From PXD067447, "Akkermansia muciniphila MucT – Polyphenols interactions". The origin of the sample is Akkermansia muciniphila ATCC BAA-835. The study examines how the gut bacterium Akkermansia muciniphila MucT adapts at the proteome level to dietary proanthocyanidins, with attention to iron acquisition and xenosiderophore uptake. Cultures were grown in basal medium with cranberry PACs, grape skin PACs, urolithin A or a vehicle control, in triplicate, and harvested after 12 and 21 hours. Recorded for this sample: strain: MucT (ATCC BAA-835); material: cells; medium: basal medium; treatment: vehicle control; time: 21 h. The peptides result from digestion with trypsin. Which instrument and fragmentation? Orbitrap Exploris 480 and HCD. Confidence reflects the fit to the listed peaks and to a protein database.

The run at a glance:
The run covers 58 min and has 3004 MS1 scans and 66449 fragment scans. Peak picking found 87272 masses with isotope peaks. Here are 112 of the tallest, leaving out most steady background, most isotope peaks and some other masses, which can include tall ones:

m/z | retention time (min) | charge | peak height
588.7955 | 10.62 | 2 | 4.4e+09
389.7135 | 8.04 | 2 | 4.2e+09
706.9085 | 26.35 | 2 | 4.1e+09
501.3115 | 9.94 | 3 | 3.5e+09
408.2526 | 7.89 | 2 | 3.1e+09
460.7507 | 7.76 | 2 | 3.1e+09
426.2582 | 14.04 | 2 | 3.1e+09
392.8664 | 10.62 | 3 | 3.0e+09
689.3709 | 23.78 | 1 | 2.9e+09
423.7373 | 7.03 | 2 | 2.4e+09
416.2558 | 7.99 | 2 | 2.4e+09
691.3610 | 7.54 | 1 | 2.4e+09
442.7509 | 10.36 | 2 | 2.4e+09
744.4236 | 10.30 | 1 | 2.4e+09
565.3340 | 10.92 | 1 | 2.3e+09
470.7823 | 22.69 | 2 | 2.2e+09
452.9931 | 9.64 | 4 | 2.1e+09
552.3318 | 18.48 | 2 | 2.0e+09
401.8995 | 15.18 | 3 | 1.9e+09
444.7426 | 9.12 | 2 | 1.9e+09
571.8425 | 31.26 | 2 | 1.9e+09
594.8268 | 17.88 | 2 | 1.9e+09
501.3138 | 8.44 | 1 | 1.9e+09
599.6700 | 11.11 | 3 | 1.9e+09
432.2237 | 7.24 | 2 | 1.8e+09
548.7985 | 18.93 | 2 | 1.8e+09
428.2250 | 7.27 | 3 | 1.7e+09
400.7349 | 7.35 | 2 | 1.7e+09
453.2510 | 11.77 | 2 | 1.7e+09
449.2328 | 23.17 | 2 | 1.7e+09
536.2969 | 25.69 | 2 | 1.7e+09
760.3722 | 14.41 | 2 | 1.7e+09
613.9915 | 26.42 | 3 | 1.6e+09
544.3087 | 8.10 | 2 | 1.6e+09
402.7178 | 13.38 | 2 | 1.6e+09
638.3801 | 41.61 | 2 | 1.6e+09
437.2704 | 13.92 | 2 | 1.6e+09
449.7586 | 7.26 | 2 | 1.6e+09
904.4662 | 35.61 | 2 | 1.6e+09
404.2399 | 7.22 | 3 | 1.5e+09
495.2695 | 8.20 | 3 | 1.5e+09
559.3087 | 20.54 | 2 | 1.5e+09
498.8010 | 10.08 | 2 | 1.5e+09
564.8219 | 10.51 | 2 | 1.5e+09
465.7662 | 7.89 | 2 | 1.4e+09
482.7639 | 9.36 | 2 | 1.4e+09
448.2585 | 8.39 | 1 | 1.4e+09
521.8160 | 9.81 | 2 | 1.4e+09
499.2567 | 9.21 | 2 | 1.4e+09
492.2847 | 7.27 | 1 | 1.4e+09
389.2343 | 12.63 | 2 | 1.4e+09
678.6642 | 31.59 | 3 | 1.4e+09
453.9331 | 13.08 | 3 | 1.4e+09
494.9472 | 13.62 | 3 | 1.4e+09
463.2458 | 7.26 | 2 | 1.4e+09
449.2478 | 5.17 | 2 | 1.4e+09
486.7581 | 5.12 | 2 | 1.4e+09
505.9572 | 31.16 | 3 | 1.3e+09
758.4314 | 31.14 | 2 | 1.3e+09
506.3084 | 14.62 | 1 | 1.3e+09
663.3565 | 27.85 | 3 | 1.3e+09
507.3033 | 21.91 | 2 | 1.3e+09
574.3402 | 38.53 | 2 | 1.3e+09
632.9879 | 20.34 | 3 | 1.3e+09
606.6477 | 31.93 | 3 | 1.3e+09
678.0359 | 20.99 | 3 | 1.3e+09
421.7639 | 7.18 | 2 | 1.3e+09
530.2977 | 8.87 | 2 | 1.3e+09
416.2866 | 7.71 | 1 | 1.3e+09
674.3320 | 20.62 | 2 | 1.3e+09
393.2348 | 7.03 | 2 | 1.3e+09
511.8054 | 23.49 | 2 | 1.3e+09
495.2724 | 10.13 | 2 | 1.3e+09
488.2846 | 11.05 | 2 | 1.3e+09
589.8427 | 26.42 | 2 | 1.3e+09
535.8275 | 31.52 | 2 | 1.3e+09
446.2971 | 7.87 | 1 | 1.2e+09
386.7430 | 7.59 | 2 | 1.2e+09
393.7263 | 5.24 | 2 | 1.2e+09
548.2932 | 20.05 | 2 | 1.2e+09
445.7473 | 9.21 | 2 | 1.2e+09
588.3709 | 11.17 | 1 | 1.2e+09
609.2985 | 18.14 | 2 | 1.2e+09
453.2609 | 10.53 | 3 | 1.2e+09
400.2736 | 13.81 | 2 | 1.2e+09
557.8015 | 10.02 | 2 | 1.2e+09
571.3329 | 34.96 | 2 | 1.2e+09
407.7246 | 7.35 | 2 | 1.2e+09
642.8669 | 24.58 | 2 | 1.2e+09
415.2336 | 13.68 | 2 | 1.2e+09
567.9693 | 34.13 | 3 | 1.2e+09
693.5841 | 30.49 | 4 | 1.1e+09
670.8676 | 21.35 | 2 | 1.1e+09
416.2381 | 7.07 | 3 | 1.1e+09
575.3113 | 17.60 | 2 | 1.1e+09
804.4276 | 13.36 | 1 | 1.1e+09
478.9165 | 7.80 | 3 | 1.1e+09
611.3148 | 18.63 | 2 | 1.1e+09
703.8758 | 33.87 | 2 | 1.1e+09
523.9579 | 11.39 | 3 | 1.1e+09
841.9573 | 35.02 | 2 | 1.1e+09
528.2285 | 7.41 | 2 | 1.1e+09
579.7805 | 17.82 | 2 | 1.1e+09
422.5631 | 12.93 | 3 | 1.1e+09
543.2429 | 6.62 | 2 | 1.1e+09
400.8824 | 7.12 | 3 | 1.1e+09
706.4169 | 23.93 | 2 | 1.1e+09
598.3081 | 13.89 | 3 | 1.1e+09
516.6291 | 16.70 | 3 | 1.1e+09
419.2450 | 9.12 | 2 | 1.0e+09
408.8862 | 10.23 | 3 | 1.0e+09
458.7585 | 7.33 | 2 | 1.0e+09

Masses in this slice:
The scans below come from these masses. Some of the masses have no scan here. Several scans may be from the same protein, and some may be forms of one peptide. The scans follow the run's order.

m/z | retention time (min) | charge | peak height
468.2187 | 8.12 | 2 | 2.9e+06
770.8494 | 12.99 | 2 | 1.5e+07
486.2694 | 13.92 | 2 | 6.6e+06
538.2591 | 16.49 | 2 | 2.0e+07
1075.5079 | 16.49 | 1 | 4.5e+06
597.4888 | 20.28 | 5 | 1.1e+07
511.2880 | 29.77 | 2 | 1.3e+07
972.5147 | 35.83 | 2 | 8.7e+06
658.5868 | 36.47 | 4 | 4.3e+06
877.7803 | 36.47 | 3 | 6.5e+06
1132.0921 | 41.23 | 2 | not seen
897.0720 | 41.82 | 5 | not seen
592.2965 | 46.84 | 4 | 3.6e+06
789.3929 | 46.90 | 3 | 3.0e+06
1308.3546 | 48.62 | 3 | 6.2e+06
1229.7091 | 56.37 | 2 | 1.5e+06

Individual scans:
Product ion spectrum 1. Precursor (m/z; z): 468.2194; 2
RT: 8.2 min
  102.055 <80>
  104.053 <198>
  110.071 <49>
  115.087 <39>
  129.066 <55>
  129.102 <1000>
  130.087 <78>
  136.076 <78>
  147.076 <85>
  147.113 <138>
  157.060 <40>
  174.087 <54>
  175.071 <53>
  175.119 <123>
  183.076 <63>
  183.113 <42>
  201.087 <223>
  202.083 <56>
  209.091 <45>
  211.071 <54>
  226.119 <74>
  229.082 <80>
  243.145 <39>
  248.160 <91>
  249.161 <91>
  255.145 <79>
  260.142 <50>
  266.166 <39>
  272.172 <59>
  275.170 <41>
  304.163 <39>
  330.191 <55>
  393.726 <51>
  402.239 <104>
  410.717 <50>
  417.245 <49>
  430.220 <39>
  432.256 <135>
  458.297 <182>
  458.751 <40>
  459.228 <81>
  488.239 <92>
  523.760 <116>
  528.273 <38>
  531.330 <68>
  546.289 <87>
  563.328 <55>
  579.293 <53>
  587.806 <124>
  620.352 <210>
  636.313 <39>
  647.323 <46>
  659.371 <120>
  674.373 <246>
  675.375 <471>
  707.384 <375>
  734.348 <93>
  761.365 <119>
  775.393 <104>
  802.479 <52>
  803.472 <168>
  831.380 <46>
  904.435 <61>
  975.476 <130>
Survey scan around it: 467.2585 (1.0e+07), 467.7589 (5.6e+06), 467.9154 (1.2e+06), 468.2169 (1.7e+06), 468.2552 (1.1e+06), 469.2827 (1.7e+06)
Marked peaks: 147.113 -> y1+ +K | 275.170 -> y3+ +AG | 417.245 -> y5+ +AA | 546.289 -> y6+ +E | 734.348 -> y8+ +GM | 202.083 -> b2+ +NS | 129.102 -> y1-H2O+ | 130.087 -> y1-NH3+ | 528.273 -> y6-H2O+ | 174.087 -> a2+ | 102.055 -> imm E | 104.053 -> imm M
Best hit: NSGMEAAAGK (prob. 85%)
Source protein: Glycosyl transferase family 2 (Amuc_0945, B2UQP2)

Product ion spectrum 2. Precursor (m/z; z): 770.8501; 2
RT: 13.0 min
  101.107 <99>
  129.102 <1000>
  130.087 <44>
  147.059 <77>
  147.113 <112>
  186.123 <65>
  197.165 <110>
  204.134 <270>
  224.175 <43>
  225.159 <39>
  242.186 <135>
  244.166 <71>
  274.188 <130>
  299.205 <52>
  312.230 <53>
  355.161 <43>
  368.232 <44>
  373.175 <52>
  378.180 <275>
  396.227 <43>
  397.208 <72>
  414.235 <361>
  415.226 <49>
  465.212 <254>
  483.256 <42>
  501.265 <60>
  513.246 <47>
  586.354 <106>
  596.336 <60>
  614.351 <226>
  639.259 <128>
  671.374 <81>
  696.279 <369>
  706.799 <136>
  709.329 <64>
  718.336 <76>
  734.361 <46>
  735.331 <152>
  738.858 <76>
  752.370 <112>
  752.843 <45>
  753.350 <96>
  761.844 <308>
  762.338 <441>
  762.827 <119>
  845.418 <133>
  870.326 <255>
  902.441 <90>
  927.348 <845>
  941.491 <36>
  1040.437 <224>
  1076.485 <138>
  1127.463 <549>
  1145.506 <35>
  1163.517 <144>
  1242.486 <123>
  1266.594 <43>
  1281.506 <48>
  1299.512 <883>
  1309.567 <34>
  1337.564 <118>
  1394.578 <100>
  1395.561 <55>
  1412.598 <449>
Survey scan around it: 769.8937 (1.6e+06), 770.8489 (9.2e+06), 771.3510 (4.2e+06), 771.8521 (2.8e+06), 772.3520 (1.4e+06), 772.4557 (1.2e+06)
Marked peaks: none made
Best hit: not identified

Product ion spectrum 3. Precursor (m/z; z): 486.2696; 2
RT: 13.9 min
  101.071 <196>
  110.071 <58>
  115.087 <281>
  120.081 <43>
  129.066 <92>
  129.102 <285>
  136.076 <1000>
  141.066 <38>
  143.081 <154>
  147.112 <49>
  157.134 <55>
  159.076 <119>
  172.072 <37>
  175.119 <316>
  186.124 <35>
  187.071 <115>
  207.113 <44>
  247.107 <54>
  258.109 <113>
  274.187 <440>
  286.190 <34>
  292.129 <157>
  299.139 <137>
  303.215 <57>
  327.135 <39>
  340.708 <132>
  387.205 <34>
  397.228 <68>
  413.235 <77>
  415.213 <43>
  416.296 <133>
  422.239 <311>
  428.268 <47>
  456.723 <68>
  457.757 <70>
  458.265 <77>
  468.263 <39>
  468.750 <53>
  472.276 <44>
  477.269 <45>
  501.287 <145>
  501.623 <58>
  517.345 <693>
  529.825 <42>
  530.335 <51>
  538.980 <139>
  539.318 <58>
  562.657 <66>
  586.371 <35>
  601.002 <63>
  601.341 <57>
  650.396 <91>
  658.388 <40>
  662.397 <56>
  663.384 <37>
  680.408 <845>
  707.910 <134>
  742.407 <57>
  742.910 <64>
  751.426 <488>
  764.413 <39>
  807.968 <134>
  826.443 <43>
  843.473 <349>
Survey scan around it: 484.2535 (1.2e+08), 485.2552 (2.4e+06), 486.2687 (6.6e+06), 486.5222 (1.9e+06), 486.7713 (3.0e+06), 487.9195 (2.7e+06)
Marked peaks: 175.119 -> y1+ +R | 303.215 -> y2+ +K | 416.296 -> y3+ +L | 517.345 -> y4+ +T | 680.408 -> y5+ +Y | 340.708 -> y5++ | 843.473 -> y6+ +Y | 422.239 -> y6++ | 457.757 -> y7++ +A | 129.066 -> b2+ +GA | 292.129 -> b3+ +Y | 286.190 -> y2-NH3+ | 662.397 -> y5-H2O+ | 663.384 -> y5-NH3+ | 826.443 -> y6-NH3+ | 413.235 -> y6-H2O++ | 101.071 -> a2+ | 299.139 -> internal YY-CO | 327.135 -> internal YY | 136.076 -> imm Y
Best hit: GAYYTLKR (prob. 99%)
Source protein: Glycosyl transferase family 2 (Amuc_0945, B2UQP2)

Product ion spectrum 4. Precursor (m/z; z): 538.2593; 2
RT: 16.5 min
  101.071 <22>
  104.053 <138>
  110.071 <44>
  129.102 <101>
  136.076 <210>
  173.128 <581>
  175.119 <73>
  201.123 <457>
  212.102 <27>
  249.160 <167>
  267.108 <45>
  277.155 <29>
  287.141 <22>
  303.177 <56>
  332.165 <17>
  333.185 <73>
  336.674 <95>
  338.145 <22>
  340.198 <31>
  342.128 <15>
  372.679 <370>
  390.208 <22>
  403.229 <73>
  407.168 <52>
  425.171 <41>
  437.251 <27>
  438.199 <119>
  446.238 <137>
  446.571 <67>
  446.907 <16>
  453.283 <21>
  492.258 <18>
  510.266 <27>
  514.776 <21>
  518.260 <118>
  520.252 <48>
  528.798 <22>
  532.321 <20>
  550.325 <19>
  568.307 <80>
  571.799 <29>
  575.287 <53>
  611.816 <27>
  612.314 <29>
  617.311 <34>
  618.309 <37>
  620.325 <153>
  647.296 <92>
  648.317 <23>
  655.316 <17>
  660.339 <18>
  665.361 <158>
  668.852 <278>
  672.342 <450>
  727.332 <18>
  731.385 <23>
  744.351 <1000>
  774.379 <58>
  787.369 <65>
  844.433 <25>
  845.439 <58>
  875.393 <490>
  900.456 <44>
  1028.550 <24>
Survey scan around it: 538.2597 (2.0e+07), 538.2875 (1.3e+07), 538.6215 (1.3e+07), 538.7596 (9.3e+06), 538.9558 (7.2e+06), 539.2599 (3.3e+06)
Marked peaks: 175.119 -> y1+ +R | 403.229 -> y3+ +VE | 518.260 -> y4+ +D | 647.296 -> y5+ +E | 744.351 -> y6+ +P | 372.679 -> y6++ | 875.393 -> y7+ +M | 438.199 -> y7++ | 201.123 -> b2+ +TV | 332.165 -> b3+ +M | 727.332 -> y6-NH3+ | 173.128 -> a2+ | 342.128 -> internal PED | 104.053 -> imm M
Best hit: TVMPEDVER (prob. 99%)
Source protein: DNA polymerase III, delta subunit (Amuc_0811, B2UQA9)
Looks chimeric with: LYPPNKLDPGQNTR/3 at m/z 538.29, with 277.155 -> b2+ | 390.208 -> y3+ | 575.287 -> y5+ | 672.342 -> y6+ | 787.369 -> y7+ | 900.456 -> y8+ | 1028.550 -> y9+

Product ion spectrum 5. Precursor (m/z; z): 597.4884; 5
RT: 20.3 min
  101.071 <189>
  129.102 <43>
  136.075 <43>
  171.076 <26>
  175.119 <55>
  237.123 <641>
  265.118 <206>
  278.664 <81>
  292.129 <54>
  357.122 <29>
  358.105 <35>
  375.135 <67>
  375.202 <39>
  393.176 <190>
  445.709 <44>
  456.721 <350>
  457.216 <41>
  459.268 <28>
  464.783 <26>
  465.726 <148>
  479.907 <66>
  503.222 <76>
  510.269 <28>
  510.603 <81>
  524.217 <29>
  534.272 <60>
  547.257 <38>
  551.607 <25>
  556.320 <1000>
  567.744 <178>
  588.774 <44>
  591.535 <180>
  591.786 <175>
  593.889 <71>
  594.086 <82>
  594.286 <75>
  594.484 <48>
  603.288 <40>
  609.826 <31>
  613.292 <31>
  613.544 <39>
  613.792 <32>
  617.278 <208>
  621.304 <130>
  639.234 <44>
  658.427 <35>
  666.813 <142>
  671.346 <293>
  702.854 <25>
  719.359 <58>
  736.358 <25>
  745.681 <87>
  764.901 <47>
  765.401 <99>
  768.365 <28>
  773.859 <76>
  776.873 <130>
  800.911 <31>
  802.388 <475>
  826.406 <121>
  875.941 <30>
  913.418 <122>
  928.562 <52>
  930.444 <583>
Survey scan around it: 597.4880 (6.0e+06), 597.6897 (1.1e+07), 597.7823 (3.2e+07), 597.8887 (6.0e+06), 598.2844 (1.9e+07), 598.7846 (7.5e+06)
Marked peaks: none made
Best hit: no confident match
Part of the spectrum fits: TYQMDPGNIR/2 at m/z 597.78, with 175.119 -> y1+ | 265.118 -> b2+ | 393.176 -> b3+ | 459.268 -> y4+ | 524.217 -> b4+ | 556.320 -> y5+ | 671.346 -> y6+ | 802.388 -> y7+ | 930.444 -> y8+

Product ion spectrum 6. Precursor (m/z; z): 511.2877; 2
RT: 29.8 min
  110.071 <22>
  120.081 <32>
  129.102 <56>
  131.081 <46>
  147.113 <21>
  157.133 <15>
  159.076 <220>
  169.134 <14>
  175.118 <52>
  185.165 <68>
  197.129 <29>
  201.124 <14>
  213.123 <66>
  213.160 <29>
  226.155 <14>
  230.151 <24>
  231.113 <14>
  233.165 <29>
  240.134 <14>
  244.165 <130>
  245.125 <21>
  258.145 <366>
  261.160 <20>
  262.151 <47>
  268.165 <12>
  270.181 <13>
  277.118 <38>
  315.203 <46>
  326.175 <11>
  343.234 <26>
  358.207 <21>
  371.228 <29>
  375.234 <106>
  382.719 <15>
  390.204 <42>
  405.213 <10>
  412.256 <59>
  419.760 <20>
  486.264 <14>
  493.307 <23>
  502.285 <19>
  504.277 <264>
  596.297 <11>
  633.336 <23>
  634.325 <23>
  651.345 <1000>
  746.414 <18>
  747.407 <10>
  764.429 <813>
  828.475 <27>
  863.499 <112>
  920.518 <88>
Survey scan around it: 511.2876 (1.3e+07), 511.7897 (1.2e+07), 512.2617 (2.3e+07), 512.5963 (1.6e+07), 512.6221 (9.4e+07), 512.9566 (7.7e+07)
Marked peaks: 175.118 -> y1+ +R | 262.151 -> y2+ +S | 375.234 -> y3+ +I | 504.277 -> y4+ +E | 651.345 -> y5+ +F | 326.175 -> y5++ | 764.429 -> y6+ +I | 382.719 -> y6++ | 863.499 -> y7+ +V | 920.518 -> y8+ +G | 159.076 -> b2+ +TG | 258.145 -> b3+ +V | 371.228 -> b4+ +I | 245.125 -> y2-NH3+ | 358.207 -> y3-NH3+ | 486.264 -> y4-H2O+ | 633.336 -> y5-H2O+ | 634.325 -> y5-NH3+ | 746.414 -> y6-H2O+ | 747.407 -> y6-NH3+ | 240.134 -> b3-H2O+ | 131.081 -> a2+ | 230.151 -> a3+ | 343.234 -> a4+ | 502.285 -> precursor-H2O++ | 185.165 -> internal VI-CO | 201.124 -> internal IS | 213.160 -> internal VI | 233.165 -> internal IF-CO | 261.160 -> internal IF | 270.181 -> internal GVI | 277.118 -> internal FE | 390.204 -> internal IFE | 120.081 -> imm F
Best hit: TGVIFEISR (prob. 99%)
Source protein: DNA polymerase III, delta subunit (Amuc_0811, B2UQA9)

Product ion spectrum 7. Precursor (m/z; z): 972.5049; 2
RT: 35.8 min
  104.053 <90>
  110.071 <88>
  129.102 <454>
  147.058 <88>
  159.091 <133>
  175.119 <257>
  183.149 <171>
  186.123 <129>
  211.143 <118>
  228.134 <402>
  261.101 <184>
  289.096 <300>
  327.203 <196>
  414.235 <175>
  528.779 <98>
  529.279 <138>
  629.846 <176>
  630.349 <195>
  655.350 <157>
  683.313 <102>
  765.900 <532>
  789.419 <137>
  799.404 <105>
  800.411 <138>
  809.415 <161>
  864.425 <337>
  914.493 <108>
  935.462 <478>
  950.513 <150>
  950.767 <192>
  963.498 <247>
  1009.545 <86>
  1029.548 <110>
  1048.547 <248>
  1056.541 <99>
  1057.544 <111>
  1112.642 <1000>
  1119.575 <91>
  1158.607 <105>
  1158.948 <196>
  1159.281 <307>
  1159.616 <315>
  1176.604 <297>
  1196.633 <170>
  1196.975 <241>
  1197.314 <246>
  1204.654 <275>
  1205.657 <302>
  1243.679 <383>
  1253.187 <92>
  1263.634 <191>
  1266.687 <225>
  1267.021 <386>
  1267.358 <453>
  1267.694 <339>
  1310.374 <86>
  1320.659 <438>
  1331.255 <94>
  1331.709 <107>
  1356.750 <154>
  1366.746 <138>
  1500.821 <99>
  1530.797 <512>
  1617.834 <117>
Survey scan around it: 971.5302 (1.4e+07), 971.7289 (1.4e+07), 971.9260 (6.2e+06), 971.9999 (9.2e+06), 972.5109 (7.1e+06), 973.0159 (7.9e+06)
Marked peaks: 175.119 -> y1+ +R | 789.419 -> y7+ | 1112.642 -> y10+ +PLI | 1243.679 -> y11+ +M | 1500.821 -> y14+ +GSL | 683.313 -> b7-H2O+ | 963.498 -> precursor-H2O++ | 104.053 -> imm M | 159.091 -> imm W
Best hit: AGWEGSLMPLINKETAAR (prob. 90%)
Source protein: DNA polymerase III, delta subunit (Amuc_0811, B2UQA9)
Looks chimeric with: LNVSPLGSGAIAGSTICLDR/2 at m/z 972.51, with 228.134 -> b2+ | 327.203 -> b3+ | 414.235 -> b4+ | 864.425 -> y8+ | 935.462 -> y9+ | 1048.547 -> y10+ | 1119.575 -> y11+ | 1176.604 -> y12+ | 1263.634 -> y13+ | 1320.659 -> y14+ | 1530.797 -> y16+ | 1617.834 -> y17+

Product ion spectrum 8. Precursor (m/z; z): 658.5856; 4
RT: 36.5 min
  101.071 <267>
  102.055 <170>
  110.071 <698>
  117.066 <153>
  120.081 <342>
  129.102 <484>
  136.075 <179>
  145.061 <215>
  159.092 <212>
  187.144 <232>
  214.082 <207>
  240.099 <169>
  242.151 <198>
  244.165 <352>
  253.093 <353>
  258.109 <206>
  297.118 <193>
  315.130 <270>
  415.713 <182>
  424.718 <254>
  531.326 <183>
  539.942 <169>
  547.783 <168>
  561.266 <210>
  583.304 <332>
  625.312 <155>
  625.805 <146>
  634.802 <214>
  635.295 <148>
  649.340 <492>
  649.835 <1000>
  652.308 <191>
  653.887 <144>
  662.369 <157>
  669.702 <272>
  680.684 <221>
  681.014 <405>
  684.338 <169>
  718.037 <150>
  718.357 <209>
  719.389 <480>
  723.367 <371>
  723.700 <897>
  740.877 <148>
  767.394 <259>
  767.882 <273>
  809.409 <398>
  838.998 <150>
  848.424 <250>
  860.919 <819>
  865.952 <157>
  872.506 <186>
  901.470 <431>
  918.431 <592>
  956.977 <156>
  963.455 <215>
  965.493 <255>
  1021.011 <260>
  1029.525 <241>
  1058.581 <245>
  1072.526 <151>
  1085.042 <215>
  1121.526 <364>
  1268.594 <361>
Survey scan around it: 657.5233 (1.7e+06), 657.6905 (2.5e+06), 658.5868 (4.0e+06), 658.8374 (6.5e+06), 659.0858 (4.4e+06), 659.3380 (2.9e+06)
Marked peaks: 531.326 -> y4+ | 662.369 -> y5+ +M | 719.389 -> y6+ +G | 848.424 -> y7+ +E | 424.718 -> y7++ | 963.455 -> y8+ +D | 1121.526 -> y10+ +GT | 561.266 -> y10++ | 1268.594 -> y11+ +F | 634.802 -> y11++ | 684.338 -> y12++ +V | 740.877 -> y13++ +L | 809.409 -> y14++ +H | 539.942 -> y14+++ | 865.952 -> y15++ +I | 901.470 -> y16++ +A | 965.493 -> y17++ +Q | 1029.525 -> y18++ +Q | 145.061 -> b2+ +GS | 956.977 -> b18++ | 129.102 -> y1-H2O+ | 415.713 -> y7-H2O++ | 625.805 -> y11-H2O++ | 1021.011 -> y18-NH3++ | 1085.042 -> y19-NH3++ | 214.082 -> b3-H2O+ | 315.130 -> b4-H2O+ | 117.066 -> a2+ | 242.151 -> internal LQ | 101.071 -> imm Q | 102.055 -> imm E | 110.071 -> imm H | 120.081 -> imm F
Best hit: GSSTLQQQAIHLVFGTDEGMVREK (prob. 99%)
Source protein: DNA polymerase III, delta subunit (Amuc_0811, B2UQA9)

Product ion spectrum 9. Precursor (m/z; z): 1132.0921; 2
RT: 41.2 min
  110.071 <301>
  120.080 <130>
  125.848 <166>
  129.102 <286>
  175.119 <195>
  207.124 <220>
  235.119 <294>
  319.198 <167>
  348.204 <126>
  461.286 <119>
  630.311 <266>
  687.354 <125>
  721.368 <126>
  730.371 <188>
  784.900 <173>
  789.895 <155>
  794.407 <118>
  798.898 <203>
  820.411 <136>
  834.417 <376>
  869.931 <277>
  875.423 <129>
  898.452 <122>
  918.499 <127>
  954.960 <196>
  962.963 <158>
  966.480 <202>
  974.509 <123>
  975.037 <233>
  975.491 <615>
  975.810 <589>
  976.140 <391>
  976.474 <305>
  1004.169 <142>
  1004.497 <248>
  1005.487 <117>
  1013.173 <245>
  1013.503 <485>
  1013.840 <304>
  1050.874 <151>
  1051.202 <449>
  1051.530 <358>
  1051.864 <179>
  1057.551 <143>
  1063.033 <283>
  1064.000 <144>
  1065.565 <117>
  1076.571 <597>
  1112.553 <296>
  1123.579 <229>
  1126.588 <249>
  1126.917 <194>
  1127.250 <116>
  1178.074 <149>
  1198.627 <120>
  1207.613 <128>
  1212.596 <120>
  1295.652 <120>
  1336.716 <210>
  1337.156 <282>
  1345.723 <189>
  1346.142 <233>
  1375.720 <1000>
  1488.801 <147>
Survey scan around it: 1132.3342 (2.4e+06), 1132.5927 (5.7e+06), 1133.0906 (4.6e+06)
Marked peaks: none made
Best hit: unknown

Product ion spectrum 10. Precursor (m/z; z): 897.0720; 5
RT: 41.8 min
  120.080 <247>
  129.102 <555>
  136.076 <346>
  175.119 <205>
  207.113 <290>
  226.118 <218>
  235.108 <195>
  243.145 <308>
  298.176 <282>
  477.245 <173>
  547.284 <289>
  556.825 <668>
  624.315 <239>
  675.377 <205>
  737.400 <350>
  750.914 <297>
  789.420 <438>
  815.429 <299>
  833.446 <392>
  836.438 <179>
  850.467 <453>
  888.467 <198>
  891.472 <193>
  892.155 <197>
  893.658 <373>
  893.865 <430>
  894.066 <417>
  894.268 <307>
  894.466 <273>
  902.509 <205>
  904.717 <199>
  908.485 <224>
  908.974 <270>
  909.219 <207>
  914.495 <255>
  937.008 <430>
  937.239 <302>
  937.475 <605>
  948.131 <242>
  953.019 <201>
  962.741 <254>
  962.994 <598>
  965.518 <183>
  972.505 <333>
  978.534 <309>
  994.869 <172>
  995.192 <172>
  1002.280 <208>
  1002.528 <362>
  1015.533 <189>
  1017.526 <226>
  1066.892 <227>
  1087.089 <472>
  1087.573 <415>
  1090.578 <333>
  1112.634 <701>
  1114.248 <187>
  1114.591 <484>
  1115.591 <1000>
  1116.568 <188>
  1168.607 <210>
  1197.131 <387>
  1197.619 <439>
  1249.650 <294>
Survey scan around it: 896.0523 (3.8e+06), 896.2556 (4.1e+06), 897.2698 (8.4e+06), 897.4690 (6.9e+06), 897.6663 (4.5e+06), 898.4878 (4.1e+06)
Compared with scan 7, the neutral mass is about 2537.33 Da heavier. The peaks in common include scan 7's y1+, y7+ and y10+.
Marked peaks: 175.119 -> y1+ +R | 547.284 -> y5+ | 675.377 -> y6+ +K | 789.420 -> y7+ +N | 902.509 -> y8+ +I | 1112.634 -> y10+ +PL | 556.825 -> y10++ | 750.914 -> y14++ | 815.429 -> y15++ +E | 908.485 -> y16++ +W | 972.505 -> y18++ +AG | 1087.089 -> y20++ +TK | 1249.650 -> y23++ +PDI | 833.446 -> y23+++ | 994.869 -> y27+++ | 1066.892 -> y29+++ +SE | 1090.578 -> y30+++ +A | 1114.248 -> y31+++ +A | 1168.607 -> y32+++ +Y | 235.108 -> b2+ +SF | 477.245 -> b4+ +NK | 624.315 -> b5+ +F | 737.400 -> b6+ +L | 850.467 -> b7+ +L | 978.534 -> b8+ +Q | 207.113 -> a2+ | 893.658 -> precursor-NH3^5 | 243.145 -> internal NK | 120.080 -> imm F | 136.076 -> imm Y | 893.865 -> precursor-NH3^5 M+1 | 894.066 -> precursor-NH3^5 M+2 | 894.268 -> precursor-NH3^5 M+3 | 1114.591 -> y31+++ M+1
Best hit: SFNKFLLQYAASEELNKPDITKAGWEGSLMPLINKETAAR (prob. 99%)
Source protein: DNA polymerase III, delta subunit (Amuc_0811, B2UQA9)

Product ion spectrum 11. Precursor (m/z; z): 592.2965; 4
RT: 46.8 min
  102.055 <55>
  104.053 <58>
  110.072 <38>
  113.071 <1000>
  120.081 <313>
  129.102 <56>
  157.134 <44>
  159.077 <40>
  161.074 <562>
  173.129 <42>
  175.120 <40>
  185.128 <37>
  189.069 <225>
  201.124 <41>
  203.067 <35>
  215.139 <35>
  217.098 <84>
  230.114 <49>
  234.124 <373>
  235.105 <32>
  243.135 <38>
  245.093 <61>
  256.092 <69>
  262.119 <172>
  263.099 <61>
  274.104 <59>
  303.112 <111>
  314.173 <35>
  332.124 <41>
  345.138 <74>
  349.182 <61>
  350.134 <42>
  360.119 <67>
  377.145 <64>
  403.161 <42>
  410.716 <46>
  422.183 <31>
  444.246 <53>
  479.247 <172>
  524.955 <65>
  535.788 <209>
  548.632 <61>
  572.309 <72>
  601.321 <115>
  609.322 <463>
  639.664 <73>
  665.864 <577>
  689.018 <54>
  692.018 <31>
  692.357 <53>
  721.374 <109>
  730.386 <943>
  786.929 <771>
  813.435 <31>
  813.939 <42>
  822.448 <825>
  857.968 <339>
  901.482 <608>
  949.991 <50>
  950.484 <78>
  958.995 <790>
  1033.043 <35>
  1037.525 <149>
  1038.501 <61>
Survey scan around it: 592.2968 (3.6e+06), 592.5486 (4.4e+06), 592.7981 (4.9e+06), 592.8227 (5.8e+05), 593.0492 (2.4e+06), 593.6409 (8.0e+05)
Marked peaks: 175.120 -> y1+ +R | 349.182 -> y3+ +SS | 410.716 -> y7++ | 479.247 -> y8++ +H | 535.788 -> y9++ +I | 609.322 -> y10++ +F | 665.864 -> y11++ +L | 444.246 -> y11+++ | 730.386 -> y12++ +E | 786.929 -> y13++ +L | 524.955 -> y13+++ | 822.448 -> y14++ +A | 548.632 -> y14+++ | 857.968 -> y15++ +A | 572.309 -> y15+++ | 901.482 -> y16++ +S | 601.321 -> y16+++ | 958.995 -> y17++ +D | 639.664 -> y17+++ | 189.069 -> b2+ +GM | 303.112 -> b3+ +N | 721.374 -> y12-H2O++ | 813.435 -> y14-H2O++ | 813.939 -> y14-NH3++ | 949.991 -> y17-H2O++ | 950.484 -> y17-NH3++ | 161.074 -> a2+ | 157.134 -> internal AL-CO | 159.077 -> internal SA | 185.128 -> internal AL | 203.067 -> internal DS | 215.139 -> internal LE-CO | 230.114 -> internal SAA | 234.124 -> internal NF-CO | 243.135 -> internal LE | 256.092 -> internal DSA-H2O | 262.119 -> internal NF | 274.104 -> internal DSA | 314.173 -> internal ALE | 332.124 -> internal FDS-H2O | 345.138 -> internal DSAA | 350.134 -> internal FDS | 377.145 -> internal NFD | 102.055 -> imm E | 104.053 -> imm M | 110.072 -> imm H | 120.081 -> imm F
Best hit: GMNFDSAALELFIHRVSESSR (prob. 99%)
Source protein: DNA polymerase III, delta subunit (Amuc_0811, B2UQA9)

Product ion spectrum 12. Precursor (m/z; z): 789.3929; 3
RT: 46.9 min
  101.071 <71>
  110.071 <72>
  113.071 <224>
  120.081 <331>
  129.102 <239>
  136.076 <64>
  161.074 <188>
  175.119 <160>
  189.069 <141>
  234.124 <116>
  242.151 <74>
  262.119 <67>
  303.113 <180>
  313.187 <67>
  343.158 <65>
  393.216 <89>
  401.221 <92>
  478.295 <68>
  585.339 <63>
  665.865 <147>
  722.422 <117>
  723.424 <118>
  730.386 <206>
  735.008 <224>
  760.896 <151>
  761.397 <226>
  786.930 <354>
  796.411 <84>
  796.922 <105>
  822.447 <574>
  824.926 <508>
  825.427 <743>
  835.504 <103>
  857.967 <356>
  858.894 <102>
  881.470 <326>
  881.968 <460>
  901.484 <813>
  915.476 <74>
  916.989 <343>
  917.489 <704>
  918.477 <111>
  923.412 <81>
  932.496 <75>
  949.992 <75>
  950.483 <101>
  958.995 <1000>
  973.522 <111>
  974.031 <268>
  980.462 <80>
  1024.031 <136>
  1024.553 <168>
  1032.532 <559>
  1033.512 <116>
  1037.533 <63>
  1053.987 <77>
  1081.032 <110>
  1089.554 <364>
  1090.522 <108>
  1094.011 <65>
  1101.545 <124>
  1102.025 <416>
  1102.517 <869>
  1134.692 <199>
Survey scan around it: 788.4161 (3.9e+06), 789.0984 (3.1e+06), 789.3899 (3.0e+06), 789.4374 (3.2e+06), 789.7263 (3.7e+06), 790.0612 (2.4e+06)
Same neutral mass as scan 11, at another charge and at about the same time. Shared peaks include that scan's y1+, y11++, y12++, y13++, y14++, y15++, y16++ and y17++.
Marked peaks: 175.119 -> y1+ +R | 665.865 -> y11++ | 730.386 -> y12++ +E | 786.930 -> y13++ +L | 822.447 -> y14++ +A | 857.967 -> y15++ +A | 901.484 -> y16++ +S | 958.995 -> y17++ +D | 1032.532 -> y18++ +F | 1089.554 -> y19++ +N | 189.069 -> b2+ +GM | 303.113 -> b3+ +N | 949.992 -> y17-H2O++ | 950.483 -> y17-NH3++ | 1081.032 -> y19-NH3++ | 161.074 -> a2+ | 234.124 -> internal NF-CO | 262.119 -> internal NF | 110.071 -> imm H | 120.081 -> imm F
Best hit: GMNFDSAALELFIHRVSESSR (prob. 99%)
Source protein: DNA polymerase III, delta subunit (Amuc_0811, B2UQA9)

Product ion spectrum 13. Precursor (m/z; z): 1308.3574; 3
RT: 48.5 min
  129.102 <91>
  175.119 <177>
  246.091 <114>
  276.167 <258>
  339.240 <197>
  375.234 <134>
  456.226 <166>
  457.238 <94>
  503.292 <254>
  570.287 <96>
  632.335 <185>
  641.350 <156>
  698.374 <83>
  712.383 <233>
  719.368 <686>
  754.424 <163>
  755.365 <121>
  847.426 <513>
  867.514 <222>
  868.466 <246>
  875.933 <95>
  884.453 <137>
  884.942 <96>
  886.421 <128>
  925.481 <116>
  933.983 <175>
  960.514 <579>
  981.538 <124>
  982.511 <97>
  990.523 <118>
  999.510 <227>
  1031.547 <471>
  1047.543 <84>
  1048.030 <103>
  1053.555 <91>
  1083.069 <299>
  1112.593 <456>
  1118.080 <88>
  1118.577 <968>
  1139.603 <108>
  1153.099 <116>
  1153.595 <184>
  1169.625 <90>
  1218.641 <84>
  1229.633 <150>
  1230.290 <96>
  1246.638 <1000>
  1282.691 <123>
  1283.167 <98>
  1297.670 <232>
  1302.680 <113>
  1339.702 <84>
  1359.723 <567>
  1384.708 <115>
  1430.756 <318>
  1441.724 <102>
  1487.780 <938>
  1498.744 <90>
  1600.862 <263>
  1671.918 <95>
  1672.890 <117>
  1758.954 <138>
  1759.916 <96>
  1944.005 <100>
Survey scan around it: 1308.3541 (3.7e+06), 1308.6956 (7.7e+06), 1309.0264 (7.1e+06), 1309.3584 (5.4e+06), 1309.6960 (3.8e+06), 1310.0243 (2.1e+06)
Marked peaks: 175.119 -> y1+ +R | 1302.680 -> y22++ | 1758.954 -> y32++ | 1384.708 -> b27++
Best hit: VLHGDSDGLGGLVVDRYADVLSLEVSTLAVWQRLNR (prob. 25%); QIISEIEK(+42.01)LDLYLGADRRTIMPEDVEHMVPLTR (prob. 25%)

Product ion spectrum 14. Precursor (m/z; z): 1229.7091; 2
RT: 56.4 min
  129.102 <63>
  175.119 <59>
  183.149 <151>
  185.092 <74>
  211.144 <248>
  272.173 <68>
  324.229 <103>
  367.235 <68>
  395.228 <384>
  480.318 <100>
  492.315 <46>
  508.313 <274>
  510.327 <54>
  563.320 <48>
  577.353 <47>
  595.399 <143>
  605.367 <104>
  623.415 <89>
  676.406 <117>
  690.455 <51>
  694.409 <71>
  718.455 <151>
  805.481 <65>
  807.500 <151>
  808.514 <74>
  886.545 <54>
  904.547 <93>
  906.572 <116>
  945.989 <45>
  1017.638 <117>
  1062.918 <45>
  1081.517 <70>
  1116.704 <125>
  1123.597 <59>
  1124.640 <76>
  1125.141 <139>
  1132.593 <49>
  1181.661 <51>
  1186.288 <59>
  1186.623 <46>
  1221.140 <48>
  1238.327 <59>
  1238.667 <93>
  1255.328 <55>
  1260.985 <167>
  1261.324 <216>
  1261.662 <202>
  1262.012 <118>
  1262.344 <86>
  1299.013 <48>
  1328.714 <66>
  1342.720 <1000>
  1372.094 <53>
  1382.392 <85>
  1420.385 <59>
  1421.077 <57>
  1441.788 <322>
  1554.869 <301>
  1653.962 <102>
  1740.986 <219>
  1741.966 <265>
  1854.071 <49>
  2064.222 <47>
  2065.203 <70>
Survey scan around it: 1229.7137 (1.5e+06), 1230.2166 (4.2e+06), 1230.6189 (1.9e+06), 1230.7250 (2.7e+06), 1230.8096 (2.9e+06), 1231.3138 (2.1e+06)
Marked peaks: 175.119 -> y1+ +R | 272.173 -> y2+ +P | 595.399 -> y5+ +PLL | 1132.593 -> y9+ | 1342.720 -> y11+ +PI | 1441.788 -> y12+ +V | 1554.869 -> y13+ +I | 1653.962 -> y14+ +V | 1740.986 -> y15+ +S | 1854.071 -> y16+ +I | 2064.222 -> y18+ +PL | 1124.640 -> y20++ +PS | 211.144 -> b2+ +PL | 395.228 -> b4+ +PS | 605.367 -> b6+ +PL | 718.455 -> b7+ +I | 805.481 -> b8+ +S | 904.547 -> b9+ +V | 1017.638 -> b10+ +I | 1116.704 -> b11+ +V | 886.545 -> b9-H2O+ | 183.149 -> a2+ | 367.235 -> a4+ | 690.455 -> a7+ | 185.092 -> internal PS | 324.229 -> internal PLI | 508.313 -> internal PSPLI | 510.327 -> internal PLISV | 623.415 -> internal PLISVI | 1125.141 -> y20++ M+1
Best hit: PLPSPLISVIVPIYNMEPLLPR (prob. 99%)
Source protein: Glycosyl transferase family 2 (Amuc_0941, B2UQN8)

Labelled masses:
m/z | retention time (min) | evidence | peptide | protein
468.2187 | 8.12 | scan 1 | NSGMEAAAGK | Glycosyl transferase family 2 (B2UQP2)
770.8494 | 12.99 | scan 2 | unassigned | -
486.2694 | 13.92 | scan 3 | GAYYTLKR | Glycosyl transferase family 2 (B2UQP2)
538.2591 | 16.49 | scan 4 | TVMPEDVER | DNA polymerase III, delta subunit (B2UQA9)
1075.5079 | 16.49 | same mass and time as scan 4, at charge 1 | TVMPEDVER | DNA polymerase III, delta subunit (B2UQA9)
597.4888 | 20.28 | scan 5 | unassigned | -
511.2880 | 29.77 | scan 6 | TGVIFEISR | DNA polymerase III, delta subunit (B2UQA9)
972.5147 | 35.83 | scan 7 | AGWEGSLMPLINKETAAR | DNA polymerase III, delta subunit (B2UQA9)
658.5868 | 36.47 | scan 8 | GSSTLQQQAIHLVFGTDEGMVREK | DNA polymerase III, delta subunit (B2UQA9)
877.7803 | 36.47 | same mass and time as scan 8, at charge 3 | GSSTLQQQAIHLVFGTDEGMVREK | DNA polymerase III, delta subunit (B2UQA9)
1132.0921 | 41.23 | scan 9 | unassigned | -
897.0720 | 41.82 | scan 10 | SFNKFLLQYAASEELNKPDITKAGWEGSLMPLINKETAAR | DNA polymerase III, delta subunit (B2UQA9)
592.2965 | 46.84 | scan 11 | GMNFDSAALELFIHRVSESSR | DNA polymerase III, delta subunit (B2UQA9)
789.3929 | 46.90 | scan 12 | GMNFDSAALELFIHRVSESSR | DNA polymerase III, delta subunit (B2UQA9)
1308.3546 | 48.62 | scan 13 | VLHGDSDGLGGLVVDRYADVLSLEVSTLAVWQRLNR (only a guess) | -
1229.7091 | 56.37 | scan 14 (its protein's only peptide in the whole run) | PLPSPLISVIVPIYNMEPLLPR | Glycosyl transferase family 2 (B2UQN8) (rests on one peptide)

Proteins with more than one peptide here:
- Scans 1 and 3: 2 peptides of Glycosyl transferase family 2 (Amuc_0945, B2UQP2). These scans cover residues 75-84 and 347-354 of its 358 residues.
- Scans 4, 6, 7, 8, 10, 11 and 12: 6 peptides of DNA polymerase III, delta subunit (Amuc_0811, B2UQA9). These scans cover residues 21-44, 149-209, 228-236 and 243-251 of its 387 residues.